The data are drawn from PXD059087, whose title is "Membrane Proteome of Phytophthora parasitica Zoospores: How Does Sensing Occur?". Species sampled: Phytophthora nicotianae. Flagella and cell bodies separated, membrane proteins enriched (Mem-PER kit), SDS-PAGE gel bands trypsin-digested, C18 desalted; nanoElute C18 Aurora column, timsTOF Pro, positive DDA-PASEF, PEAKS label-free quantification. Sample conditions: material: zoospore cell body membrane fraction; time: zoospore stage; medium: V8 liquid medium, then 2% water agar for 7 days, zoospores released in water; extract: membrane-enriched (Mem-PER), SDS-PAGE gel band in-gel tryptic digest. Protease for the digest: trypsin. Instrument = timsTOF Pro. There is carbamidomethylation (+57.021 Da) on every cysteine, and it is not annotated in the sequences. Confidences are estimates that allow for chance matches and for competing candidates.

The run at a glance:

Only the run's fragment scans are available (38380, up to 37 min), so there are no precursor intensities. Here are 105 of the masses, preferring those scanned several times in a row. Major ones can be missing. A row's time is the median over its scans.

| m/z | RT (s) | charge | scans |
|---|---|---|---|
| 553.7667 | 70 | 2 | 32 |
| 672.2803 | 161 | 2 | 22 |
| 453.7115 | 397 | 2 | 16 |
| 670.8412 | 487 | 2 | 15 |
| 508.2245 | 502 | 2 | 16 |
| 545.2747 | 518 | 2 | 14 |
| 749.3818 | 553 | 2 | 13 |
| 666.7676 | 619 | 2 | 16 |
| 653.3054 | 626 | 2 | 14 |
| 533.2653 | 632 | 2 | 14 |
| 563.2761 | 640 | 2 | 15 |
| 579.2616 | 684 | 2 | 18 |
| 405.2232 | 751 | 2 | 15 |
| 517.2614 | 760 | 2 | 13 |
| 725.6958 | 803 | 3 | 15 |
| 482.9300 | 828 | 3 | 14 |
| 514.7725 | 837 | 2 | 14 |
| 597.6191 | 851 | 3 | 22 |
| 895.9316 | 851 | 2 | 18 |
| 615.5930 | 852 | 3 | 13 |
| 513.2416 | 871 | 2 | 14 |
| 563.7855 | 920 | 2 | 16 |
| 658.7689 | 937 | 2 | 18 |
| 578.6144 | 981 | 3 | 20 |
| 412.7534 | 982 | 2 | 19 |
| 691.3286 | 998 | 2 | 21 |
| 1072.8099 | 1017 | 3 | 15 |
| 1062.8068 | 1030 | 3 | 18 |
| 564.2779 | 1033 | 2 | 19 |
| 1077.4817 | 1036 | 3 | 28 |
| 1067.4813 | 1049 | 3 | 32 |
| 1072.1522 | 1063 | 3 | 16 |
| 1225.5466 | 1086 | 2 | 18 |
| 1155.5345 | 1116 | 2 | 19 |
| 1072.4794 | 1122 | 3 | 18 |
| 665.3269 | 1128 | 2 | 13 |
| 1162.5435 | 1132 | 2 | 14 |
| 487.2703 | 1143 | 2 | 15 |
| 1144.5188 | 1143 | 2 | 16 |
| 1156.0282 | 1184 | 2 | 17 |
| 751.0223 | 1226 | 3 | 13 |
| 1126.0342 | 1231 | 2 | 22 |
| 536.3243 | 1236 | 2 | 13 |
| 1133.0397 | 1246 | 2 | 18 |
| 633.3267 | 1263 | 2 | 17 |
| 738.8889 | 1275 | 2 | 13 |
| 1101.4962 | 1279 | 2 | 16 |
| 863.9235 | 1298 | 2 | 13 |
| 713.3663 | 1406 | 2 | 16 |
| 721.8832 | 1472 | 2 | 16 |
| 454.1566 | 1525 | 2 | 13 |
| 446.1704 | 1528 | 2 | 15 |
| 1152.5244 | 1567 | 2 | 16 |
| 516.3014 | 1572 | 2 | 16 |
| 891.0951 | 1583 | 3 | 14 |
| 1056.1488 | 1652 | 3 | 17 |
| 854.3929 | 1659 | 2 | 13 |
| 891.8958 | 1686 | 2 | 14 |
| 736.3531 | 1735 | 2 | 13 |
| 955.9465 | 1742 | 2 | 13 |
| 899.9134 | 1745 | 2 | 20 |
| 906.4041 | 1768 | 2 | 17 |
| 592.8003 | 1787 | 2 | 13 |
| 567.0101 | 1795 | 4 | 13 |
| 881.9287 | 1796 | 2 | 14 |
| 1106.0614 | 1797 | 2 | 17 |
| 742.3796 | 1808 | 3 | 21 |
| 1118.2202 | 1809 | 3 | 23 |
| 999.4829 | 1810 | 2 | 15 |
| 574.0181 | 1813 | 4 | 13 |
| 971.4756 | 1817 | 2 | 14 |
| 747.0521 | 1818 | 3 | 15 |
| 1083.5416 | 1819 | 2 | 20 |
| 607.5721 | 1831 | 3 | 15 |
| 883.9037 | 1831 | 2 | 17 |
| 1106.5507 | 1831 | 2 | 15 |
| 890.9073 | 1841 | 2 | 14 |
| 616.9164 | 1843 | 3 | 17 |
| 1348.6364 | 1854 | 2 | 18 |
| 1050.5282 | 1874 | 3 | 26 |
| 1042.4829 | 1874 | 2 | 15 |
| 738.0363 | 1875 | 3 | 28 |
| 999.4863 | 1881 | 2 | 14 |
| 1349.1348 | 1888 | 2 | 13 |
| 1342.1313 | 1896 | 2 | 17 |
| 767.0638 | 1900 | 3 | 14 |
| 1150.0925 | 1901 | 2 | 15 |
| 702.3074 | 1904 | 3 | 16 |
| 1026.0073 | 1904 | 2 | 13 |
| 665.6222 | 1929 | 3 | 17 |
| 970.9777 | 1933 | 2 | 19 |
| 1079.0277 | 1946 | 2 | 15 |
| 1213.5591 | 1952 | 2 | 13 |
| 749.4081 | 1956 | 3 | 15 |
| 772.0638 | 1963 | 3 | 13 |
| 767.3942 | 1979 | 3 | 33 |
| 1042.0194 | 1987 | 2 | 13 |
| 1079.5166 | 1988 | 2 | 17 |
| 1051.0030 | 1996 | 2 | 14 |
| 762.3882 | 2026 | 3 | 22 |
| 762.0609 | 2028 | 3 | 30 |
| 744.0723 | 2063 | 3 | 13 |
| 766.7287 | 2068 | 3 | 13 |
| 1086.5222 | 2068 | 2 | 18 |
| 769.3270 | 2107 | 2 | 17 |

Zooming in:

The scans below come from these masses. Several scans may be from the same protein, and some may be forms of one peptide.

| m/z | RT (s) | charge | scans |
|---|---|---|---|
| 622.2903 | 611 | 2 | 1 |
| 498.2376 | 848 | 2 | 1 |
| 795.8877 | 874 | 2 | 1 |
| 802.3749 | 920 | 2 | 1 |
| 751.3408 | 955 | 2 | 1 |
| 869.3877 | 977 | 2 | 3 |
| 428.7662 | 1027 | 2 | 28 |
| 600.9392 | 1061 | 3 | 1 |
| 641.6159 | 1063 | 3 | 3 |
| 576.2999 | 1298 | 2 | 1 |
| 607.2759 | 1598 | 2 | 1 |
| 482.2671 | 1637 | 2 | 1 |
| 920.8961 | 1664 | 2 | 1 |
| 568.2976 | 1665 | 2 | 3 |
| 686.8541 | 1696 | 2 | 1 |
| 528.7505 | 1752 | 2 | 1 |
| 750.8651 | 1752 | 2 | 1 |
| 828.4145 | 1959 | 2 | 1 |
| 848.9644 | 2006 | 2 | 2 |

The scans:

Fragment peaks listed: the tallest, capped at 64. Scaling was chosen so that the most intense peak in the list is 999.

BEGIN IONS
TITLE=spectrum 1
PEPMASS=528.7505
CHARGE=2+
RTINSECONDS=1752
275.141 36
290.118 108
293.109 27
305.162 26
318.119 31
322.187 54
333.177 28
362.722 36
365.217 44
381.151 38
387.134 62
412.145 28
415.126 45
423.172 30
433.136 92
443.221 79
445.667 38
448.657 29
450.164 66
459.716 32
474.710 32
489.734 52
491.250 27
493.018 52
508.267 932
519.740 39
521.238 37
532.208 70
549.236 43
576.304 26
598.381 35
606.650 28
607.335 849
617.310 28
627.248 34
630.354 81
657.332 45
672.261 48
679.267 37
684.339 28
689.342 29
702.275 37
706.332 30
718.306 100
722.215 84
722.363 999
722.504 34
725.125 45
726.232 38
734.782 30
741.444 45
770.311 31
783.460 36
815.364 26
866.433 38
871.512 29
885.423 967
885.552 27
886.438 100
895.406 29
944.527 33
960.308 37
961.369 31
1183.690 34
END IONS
Leading candidate: GNYDVWFR
Conf.: 0.99
From: Chloride channel protein (L914_20857, W2M7Q6)
Fragment assignments:
322.187 → y2
508.267 → y3
607.335 → y4
722.363 → y5
885.423 → y6
443.221 → y6^2
450.164 → b4
549.236 → b5
305.162 → y2-NH3
433.136 → b4-NH3
532.208 → b5-NH3
521.238 → a5
519.740 → precursor-H2O^2

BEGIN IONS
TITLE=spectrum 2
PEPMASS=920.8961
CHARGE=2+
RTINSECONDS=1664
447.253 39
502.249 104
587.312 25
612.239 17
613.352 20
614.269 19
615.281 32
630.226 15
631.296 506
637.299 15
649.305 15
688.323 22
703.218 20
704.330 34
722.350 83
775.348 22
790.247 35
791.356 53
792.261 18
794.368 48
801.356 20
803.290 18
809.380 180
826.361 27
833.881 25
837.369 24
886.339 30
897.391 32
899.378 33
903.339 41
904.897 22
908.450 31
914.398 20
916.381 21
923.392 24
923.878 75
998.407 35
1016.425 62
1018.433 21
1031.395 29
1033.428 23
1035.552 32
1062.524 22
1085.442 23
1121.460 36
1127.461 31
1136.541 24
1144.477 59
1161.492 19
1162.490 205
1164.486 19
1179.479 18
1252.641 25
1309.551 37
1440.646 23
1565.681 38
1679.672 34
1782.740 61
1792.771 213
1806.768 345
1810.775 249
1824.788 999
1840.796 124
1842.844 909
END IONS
Leading candidate: unknown

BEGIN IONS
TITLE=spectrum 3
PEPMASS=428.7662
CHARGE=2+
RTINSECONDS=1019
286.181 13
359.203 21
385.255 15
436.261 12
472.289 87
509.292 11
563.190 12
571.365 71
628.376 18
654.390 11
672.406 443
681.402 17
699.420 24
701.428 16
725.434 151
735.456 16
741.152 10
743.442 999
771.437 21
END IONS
Leading candidate: unknown

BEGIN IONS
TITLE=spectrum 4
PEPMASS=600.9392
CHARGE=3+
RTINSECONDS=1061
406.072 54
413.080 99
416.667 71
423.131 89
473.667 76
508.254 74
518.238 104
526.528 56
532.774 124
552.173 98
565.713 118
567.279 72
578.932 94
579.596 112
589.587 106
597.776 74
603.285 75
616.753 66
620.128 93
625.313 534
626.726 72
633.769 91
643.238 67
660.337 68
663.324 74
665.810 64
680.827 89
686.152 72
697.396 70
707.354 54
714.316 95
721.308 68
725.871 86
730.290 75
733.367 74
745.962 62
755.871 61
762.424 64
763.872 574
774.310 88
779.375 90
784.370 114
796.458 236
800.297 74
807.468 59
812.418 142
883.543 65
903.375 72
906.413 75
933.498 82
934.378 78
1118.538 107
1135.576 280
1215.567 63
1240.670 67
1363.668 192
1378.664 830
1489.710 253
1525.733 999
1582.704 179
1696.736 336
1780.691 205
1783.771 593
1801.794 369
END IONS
Leading candidate: DCFENAMHVQSAVHR
Conf.: 0.99
From: Cellulose synthase 2 (AM587_10014279, A0A0W8DD41)
Fragment assignments:
933.498 → y8
532.774 → y9^2
1135.576 → y10
625.313 → y11^2
1378.664 → y12
1525.733 → y13
423.131 → b3
552.173 → b4
1118.538 → y10-NH3
680.827 → y12-H2O^2

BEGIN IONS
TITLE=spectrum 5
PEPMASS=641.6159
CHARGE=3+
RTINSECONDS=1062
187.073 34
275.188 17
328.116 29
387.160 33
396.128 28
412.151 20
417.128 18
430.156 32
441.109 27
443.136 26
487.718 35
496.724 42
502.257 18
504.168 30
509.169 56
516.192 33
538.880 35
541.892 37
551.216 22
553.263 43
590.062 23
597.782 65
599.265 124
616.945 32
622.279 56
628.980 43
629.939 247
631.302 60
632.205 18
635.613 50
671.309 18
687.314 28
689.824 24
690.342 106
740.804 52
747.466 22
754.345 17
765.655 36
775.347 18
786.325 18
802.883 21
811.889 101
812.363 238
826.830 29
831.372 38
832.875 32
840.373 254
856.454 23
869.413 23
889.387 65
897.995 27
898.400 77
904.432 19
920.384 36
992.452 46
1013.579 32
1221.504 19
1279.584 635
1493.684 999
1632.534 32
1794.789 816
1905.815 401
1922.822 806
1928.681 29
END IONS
Leading candidate: GADGEDVSSLHTYSDDVR
Conf.: 0.90
From: Cellulose synthase 2 (AM587_10014279, A0A0W8DD41)
Fragment assignments:
754.345 → y6
992.452 → y8
496.724 → y8^2
553.263 → y9^2
1279.584 → y11
689.824 → y12^2
1493.684 → y13
840.373 → y15^2
1794.789 → y16
430.156 → b5
487.718 → y8-H2O^2
631.302 → y11-H2O^2
831.372 → y15-H2O^2
889.387 → y16-NH3^2
412.151 → b5-H2O
635.613 → precursor-H2O^3
1922.822 → precursor
187.073 → AD internal

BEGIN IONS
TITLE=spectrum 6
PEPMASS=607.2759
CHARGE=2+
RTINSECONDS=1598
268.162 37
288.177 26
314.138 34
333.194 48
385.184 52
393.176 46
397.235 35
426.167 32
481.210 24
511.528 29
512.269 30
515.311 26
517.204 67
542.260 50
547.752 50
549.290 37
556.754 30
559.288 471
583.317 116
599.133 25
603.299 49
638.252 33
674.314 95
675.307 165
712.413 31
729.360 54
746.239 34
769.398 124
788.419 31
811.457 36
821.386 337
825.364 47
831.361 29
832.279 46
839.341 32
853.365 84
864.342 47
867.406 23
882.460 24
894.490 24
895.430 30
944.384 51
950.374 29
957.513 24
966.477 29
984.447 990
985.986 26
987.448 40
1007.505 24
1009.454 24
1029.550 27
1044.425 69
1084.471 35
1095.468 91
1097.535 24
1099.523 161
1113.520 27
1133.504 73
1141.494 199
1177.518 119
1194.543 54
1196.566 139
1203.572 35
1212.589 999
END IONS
Leading candidate: TQYFDPEWK
Conf.: 0.95
From: Cellulose synthase 2 (AM587_10014279, A0A0W8DD41)
Fragment assignments:
333.194 → y2
559.288 → y4
674.314 → y5
821.386 → y6
984.447 → y7
556.754 → y8^2
393.176 → b3
542.260 → y4-NH3
1095.468 → y8-NH3
547.752 → y8-H2O^2
638.252 → b5-NH3
864.342 → b7-NH3
426.167 → YFD internal

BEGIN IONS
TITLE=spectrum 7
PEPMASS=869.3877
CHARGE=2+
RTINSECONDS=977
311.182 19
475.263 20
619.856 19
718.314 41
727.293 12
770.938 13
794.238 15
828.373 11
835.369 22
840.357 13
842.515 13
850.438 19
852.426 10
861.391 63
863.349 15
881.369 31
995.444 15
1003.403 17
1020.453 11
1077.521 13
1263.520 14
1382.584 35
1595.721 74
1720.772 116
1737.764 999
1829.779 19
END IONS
Leading candidate: AGNINNCLYNEGAN[Deamidated]GR
Conf.: 0.75
Close rivals: AGNINNCLYN[Deamidated]EGANGR [0.05]
The site of the modification is ambiguous.
From: Cellulose synthase 2 (AM587_10014279, A0A0W8DD41), if the peptide is right
Fragment assignments under the best match:
718.314 → y7
881.369 → y8
1382.584 → y12
1020.453 → b9
1263.520 → b11
863.349 → y8-H2O
727.293 → b7-NH3
840.357 → b8-NH3
1737.764 → precursor

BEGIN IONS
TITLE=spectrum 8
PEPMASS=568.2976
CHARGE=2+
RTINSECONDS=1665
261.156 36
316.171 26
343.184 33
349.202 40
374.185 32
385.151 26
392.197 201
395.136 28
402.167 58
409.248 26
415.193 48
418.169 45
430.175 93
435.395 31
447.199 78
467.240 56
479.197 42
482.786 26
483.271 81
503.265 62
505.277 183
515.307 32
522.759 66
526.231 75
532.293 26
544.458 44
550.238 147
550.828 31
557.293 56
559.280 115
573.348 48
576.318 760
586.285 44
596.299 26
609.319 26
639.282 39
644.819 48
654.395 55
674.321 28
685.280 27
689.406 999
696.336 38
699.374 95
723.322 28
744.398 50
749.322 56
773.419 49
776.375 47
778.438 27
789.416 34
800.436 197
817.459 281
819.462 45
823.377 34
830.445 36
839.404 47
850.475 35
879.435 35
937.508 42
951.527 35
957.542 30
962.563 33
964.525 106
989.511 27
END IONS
Leading candidate: GNFQIALMNK
Conf.: 0.99
From: Cellulose synthase 2 (AM587_10014279, A0A0W8DD41)
Fragment assignments:
261.156 → y2
392.197 → y3
505.277 → y4
576.318 → y5
689.406 → y6
817.459 → y7
964.525 → y8
447.199 → b4
744.398 → b7
374.185 → y3-H2O
800.436 → y7-NH3
430.175 → b4-NH3
316.171 → ALM internal
503.265 → NFQI internal

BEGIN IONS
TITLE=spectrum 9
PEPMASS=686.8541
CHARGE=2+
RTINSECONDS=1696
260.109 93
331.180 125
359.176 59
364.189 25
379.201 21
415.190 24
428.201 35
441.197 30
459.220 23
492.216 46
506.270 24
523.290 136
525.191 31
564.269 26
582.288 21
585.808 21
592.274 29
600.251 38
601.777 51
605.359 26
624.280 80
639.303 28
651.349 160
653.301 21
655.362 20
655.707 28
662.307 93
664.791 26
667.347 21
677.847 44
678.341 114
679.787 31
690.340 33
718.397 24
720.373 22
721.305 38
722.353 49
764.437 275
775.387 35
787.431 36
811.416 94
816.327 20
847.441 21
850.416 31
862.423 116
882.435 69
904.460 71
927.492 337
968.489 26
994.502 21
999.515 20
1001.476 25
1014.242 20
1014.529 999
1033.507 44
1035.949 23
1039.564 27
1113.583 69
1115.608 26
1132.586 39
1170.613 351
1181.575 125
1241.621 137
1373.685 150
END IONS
Leading candidate: MAGVSYLQYVNK
Conf.: 0.99
From: ATP synthase subunit epsilon, mitochondrial (L914_10924, W2L0Q9)
Fragment assignments:
523.290 → y4
651.349 → y5
764.437 → y6
927.492 → y7
1014.529 → y8
1113.583 → y9
1170.613 → y10
585.808 → y10^2
260.109 → b3
359.176 → b4
722.353 → b7
850.416 → b8
506.270 → y4-NH3
428.201 → b5-H2O
331.180 → a4
677.847 → precursor-H2O^2
678.341 → precursor-NH3^2
364.189 → SYL internal

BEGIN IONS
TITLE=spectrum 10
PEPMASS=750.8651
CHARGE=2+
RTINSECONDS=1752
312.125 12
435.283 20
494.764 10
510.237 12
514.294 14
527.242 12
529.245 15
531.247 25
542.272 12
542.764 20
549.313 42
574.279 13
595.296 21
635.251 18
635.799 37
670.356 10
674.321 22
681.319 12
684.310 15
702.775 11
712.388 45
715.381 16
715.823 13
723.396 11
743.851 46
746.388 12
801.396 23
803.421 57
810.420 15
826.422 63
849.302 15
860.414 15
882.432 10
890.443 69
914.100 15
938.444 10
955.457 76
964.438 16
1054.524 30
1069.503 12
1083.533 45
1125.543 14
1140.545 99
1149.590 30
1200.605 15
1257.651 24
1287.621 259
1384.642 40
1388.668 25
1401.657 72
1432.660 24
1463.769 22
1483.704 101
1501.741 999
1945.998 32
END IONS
Leading candidate: VNFGQENYNFIR
Conf.: 0.99
From: Chloride channel protein (L914_20857, W2M7Q6)
Fragment assignments:
549.313 → y4
712.388 → y5
826.422 → y6
955.457 → y7
1083.533 → y8
542.272 → y8^2
1140.545 → y9
1287.621 → y10
1401.657 → y11
938.444 → y7-NH3
635.799 → y10-NH3^2
1384.642 → y11-NH3
529.245 → b5-NH3

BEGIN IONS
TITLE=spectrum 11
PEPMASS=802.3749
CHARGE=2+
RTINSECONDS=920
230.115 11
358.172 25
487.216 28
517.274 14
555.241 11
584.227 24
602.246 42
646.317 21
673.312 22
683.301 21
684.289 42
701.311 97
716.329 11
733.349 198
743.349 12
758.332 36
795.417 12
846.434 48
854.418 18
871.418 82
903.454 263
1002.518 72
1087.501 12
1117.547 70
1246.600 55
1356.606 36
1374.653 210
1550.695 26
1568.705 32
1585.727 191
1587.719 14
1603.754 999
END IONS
Leading candidate: TQQEDVGISENEVR
Conf.: 0.99
From: phytol kinase (AM587_10017055, W2G644)
Fragment assignments:
517.274 → y4
646.317 → y5
733.349 → y6
846.434 → y7
903.454 → y8
1002.518 → y9
1117.547 → y10
1246.600 → y11
1374.653 → y12
230.115 → b2
358.172 → b3
487.216 → b4
602.246 → b5
701.311 → b6
758.332 → b7
871.418 → b8
1087.501 → b10
716.329 → y6-NH3
743.349 → y13-NH3^2
584.227 → b5-H2O
683.301 → b6-H2O
684.289 → b6-NH3
673.312 → a6
1603.754 → precursor

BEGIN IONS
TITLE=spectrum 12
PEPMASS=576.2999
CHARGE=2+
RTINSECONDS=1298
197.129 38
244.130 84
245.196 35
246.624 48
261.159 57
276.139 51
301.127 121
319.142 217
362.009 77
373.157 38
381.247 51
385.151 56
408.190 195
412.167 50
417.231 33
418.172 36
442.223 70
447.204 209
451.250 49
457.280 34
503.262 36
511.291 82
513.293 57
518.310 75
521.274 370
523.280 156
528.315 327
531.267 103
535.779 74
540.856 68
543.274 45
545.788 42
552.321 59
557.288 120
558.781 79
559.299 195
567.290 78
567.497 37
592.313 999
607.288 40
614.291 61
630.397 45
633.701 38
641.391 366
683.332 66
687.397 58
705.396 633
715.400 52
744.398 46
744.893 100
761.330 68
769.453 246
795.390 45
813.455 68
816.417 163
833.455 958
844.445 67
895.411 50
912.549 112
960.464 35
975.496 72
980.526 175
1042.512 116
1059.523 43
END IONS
Against scan 8, the neutral mass is about 16.00 Da heavier. Recurring here: that scan's b4, b7 and y2. Shifted by that mass: that scan's y4 to 521.274, y5 to 592.313, y6 to 705.396, y7 to 833.455, y8 to 980.526.
Leading candidate: GNFQIALM[Oxidation]NK
Conf.: 0.99
From: Cellulose synthase 2 (AM587_10014279, A0A0W8DD41)
Fragment assignments:
261.159 → y2
408.190 → y3
521.274 → y4
592.313 → y5
705.396 → y6
833.455 → y7
417.231 → y7^2
980.526 → y8
319.142 → b3
447.204 → b4
744.398 → b7
244.130 → y2-NH3
457.280 → y4-CH4SO
503.262 → y4-H2O
528.315 → y5-CH4SO
769.453 → y7-CH4SO
816.417 → y7-NH3
301.127 → b3-H2O
614.291 → b6-NH3
567.290 → precursor-H2O^2

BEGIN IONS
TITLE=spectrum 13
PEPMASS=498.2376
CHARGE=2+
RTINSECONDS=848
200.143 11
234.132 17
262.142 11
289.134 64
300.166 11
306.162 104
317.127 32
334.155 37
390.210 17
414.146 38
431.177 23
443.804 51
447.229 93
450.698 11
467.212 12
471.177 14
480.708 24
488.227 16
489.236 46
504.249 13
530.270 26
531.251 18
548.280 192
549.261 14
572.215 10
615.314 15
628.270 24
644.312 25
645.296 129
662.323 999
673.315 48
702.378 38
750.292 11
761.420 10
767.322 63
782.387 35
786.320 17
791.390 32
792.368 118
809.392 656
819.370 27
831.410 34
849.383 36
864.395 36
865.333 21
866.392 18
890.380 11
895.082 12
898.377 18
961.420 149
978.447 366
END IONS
Leading candidate: WFNTGGASR
Conf.: 0.99
From: Cellulose synthase 2 (AM587_10014279, A0A0W8DD41)
Fragment assignments:
390.210 → y4
447.229 → y5
548.280 → y6
662.323 → y7
809.392 → y8
334.155 → b2
530.270 → y6-H2O
531.251 → y6-NH3
644.312 → y7-H2O
645.296 → y7-NH3
792.368 → y8-NH3
431.177 → b3-NH3
306.162 → a2
489.236 → precursor-H2O^2

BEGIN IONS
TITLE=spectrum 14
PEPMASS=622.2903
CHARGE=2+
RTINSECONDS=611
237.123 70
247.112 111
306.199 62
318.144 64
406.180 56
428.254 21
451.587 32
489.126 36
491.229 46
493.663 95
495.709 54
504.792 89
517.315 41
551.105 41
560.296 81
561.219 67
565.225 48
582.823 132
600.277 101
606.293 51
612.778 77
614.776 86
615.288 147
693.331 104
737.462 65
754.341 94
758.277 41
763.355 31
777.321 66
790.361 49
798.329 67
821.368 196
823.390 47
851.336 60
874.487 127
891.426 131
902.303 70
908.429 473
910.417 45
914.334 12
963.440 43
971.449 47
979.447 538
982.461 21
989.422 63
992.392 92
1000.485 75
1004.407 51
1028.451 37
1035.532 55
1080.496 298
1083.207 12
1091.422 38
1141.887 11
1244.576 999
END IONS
Leading candidate: unidentified

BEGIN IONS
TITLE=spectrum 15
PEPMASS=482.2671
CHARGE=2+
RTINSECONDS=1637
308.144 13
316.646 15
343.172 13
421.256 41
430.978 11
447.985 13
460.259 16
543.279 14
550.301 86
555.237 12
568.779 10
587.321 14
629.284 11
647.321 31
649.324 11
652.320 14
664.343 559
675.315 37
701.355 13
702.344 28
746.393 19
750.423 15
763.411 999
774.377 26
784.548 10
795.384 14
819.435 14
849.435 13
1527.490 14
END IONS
Leading candidate: SIVNEVFR
Conf.: 0.99
From: Chloride channel protein (L914_20857, W2M7Q6)
Fragment assignments:
421.256 → y3
550.301 → y4
664.343 → y5
763.411 → y6
543.279 → b5
647.321 → y5-NH3

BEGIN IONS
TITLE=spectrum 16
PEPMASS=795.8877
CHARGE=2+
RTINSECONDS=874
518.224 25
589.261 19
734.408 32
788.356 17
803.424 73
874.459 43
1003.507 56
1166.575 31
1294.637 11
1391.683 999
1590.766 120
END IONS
Leading candidate: none found

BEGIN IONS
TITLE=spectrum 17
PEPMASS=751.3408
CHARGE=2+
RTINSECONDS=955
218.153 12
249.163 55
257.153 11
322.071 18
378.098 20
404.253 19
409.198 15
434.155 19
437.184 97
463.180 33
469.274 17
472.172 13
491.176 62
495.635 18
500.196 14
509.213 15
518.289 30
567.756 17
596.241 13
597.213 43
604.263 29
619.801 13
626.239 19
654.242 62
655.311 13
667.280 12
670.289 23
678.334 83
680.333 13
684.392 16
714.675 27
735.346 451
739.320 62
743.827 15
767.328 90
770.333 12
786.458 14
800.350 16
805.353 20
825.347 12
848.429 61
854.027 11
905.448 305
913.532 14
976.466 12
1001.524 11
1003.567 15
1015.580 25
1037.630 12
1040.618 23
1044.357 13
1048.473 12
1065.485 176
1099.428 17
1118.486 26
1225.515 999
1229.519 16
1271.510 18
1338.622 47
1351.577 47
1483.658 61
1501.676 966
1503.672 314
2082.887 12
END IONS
Leading candidate: YICCGIGCNSVAK
Conf.: 0.99
From: Cellulose synthase 2 (AM587_10014279, A0A0W8DD41)
Fragment assignments:
218.153 → y2
404.253 → y4
518.289 → y5
678.334 → y6
735.346 → y7
848.429 → y8
905.448 → y9
1065.485 → y10
1225.515 → y11
1338.622 → y12
437.184 → b3
597.213 → b4
654.242 → b5
767.328 → b6
1048.473 → y10-NH3
604.263 → y11-H2O^2
249.163 → a2
409.198 → a3
434.155 → ICC internal
491.176 → ICCG internal

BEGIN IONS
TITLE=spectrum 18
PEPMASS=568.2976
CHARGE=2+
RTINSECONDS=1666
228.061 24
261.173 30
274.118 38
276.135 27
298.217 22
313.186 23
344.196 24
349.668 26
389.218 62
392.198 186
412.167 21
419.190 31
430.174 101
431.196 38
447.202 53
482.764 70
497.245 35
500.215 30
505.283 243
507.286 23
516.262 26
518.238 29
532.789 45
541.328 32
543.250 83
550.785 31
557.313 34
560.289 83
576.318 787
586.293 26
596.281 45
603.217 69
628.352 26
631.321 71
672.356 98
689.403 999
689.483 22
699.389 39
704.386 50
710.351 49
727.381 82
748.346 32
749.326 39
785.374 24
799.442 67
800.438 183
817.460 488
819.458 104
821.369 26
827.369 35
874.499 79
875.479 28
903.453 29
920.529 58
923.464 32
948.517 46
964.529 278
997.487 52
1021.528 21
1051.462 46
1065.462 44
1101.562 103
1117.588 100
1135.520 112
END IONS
Same precursor as scan 8 and at about the same time. Recurring here: that scan's b4, y3, y4, y5, y6, y7 and y8.
Leading candidate: GNFQIALMNK
Conf.: 0.99
From: Cellulose synthase 2 (AM587_10014279, A0A0W8DD41)
Fragment assignments:
392.198 → y3
505.283 → y4
576.318 → y5
689.403 → y6
817.460 → y7
964.529 → y8
482.764 → y8^2
447.202 → b4
560.289 → b5
631.321 → b6
800.438 → y7-NH3
430.174 → b4-NH3
543.250 → b5-NH3
727.381 → b7-NH3
276.135 → FQ internal
313.186 → QIA internal
389.218 → FQI internal

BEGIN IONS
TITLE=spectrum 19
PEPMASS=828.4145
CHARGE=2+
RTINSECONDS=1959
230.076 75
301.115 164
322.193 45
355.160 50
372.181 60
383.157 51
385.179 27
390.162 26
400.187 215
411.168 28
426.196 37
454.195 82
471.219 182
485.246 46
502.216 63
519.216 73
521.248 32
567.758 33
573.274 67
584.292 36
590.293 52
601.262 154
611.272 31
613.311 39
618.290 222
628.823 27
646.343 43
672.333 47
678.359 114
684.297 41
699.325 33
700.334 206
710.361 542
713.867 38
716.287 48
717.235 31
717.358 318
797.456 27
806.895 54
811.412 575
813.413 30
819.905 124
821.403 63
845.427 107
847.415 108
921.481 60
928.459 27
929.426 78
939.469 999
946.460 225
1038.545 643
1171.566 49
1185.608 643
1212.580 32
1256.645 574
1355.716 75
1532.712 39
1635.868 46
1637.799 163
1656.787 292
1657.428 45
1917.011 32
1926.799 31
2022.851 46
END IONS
Leading candidate: DNAVAFVQTPQYFR
Conf.: 0.99
From: Cellulose synthase 2 (AM587_10014279, A0A0W8DD41)
Fragment assignments:
322.193 → y2
485.246 → y3
613.311 → y4
710.361 → y5
811.412 → y6
939.469 → y7
1038.545 → y8
1185.608 → y9
1256.645 → y10
628.823 → y10^2
1355.716 → y11
678.359 → y11^2
713.867 → y12^2
230.076 → b2
301.115 → b3
400.187 → b4
471.219 → b5
618.290 → b6
717.358 → b7
845.427 → b8
946.460 → b9
1171.566 → b11
584.292 → y9-H2O^2
383.157 → b4-NH3
454.195 → b5-NH3
601.262 → b6-NH3
700.334 → b7-NH3
928.459 → b9-H2O
929.426 → b9-NH3
590.293 → a6
819.905 → precursor-NH3^2

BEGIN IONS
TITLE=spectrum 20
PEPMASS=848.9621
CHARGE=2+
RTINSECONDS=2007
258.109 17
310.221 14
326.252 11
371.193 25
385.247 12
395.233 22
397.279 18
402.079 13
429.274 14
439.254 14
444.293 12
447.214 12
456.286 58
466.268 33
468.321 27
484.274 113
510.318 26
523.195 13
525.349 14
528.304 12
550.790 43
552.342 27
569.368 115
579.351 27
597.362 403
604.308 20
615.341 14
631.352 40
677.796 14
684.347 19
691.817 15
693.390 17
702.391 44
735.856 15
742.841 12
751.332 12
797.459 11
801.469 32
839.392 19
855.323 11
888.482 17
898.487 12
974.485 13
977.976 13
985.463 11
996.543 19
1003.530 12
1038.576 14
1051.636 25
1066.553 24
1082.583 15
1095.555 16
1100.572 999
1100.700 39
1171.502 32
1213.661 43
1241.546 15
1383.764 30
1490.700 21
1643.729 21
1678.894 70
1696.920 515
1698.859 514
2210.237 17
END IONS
Leading candidate: LAEGLIPDSVAGSLAQR
Conf.: 0.99
From: Cellulose synthase 2 (AM587_10014279, A0A0W8DD41)
Fragment assignments:
631.352 → y6
702.391 → y7
801.469 → y8
888.482 → y9
1003.530 → y10
1100.572 → y11
550.790 → y11^2
1213.661 → y12
1383.764 → y14
371.193 → b4
484.274 → b5
597.362 → b6
466.268 → b5-H2O
579.351 → b6-H2O
456.286 → a5
569.368 → a6
1696.920 → precursor
258.109 → AEG internal
439.254 → LIPD internal

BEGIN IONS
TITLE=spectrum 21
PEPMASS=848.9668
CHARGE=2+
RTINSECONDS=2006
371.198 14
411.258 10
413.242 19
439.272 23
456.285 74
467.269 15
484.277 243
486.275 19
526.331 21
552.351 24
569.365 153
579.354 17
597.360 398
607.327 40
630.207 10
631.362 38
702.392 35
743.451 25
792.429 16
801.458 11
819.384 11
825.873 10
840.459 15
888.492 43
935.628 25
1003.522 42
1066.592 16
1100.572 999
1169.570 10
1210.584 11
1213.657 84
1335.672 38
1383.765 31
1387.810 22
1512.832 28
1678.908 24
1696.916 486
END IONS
Same precursor as scan 20 and at about the same time. Recurring here: scan 20's y6, y7, y8, y9, y10, y11, y12 and y14.
Leading candidate: LAEGLIPDSVAGSLAQR
Conf.: 0.99
From: Cellulose synthase 2 (AM587_10014279, A0A0W8DD41)
Fragment assignments:
631.362 → y6
702.392 → y7
801.458 → y8
888.492 → y9
1003.522 → y10
1100.572 → y11
1213.657 → y12
607.327 → y12^2
1383.765 → y14
792.429 → y16^2
371.198 → b4
484.277 → b5
597.360 → b6
1066.592 → b11
579.354 → b6-H2O
456.285 → a5
569.365 → a6
840.459 → precursor-NH3^2
413.242 → EGLI internal

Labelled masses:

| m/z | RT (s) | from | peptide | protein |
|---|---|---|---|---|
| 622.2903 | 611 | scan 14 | unassigned | - |
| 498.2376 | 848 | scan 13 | WFNTGGASR | Cellulose synthase 2 (A0A0W8DD41) |
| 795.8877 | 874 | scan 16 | unassigned | - |
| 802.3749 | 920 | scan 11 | TQQEDVGISENEVR | phytol kinase (W2G644) |
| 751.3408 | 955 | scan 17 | YICCGIGCNSVAK | Cellulose synthase 2 (A0A0W8DD41) |
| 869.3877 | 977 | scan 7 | AGNINNCLYNEGAN[Deamidated]GR (uncertain) | Cellulose synthase 2 (A0A0W8DD41), if the peptide is right |
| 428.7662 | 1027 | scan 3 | unassigned | - |
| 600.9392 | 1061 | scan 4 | DCFENAMHVQSAVHR | Cellulose synthase 2 (A0A0W8DD41) |
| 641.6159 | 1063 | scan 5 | GADGEDVSSLHTYSDDVR | Cellulose synthase 2 (A0A0W8DD41) |
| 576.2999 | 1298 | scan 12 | GNFQIALM[Oxidation]NK | Cellulose synthase 2 (A0A0W8DD41) |
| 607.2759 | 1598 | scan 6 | TQYFDPEWK | Cellulose synthase 2 (A0A0W8DD41) |
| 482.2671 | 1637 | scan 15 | SIVNEVFR | Chloride channel protein (W2M7Q6) |
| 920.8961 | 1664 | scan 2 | unassigned | - |
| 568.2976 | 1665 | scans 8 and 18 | GNFQIALMNK | Cellulose synthase 2 (A0A0W8DD41) |
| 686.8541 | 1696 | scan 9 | MAGVSYLQYVNK | ATP synthase subunit epsilon, mitochondrial (W2L0Q9) |
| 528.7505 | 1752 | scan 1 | GNYDVWFR | Chloride channel protein (W2M7Q6) |
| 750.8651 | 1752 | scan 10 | VNFGQENYNFIR | Chloride channel protein (W2M7Q6) |
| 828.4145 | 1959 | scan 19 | DNAVAFVQTPQYFR | Cellulose synthase 2 (A0A0W8DD41) |
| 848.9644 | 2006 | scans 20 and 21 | LAEGLIPDSVAGSLAQR | Cellulose synthase 2 (A0A0W8DD41) |

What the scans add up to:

- Scans 1, 10 and 15: 3 peptides of Chloride channel protein (L914_20857, W2M7Q6). These scans cover residues 3-10, 192-203 and 349-356 of its 705 residues.
- Scans 4, 5, 6, 8, 12, 13, 17, 18, 19, 20 and 21: 8 peptides of Cellulose synthase 2 (AM587_10014279, A0A0W8DD41). These scans cover residues 541-553, 575-589, 628-659, 750-766, 772-781, 783-791 and 910-918 of its 1026 residues. Scan 7 may belong here too.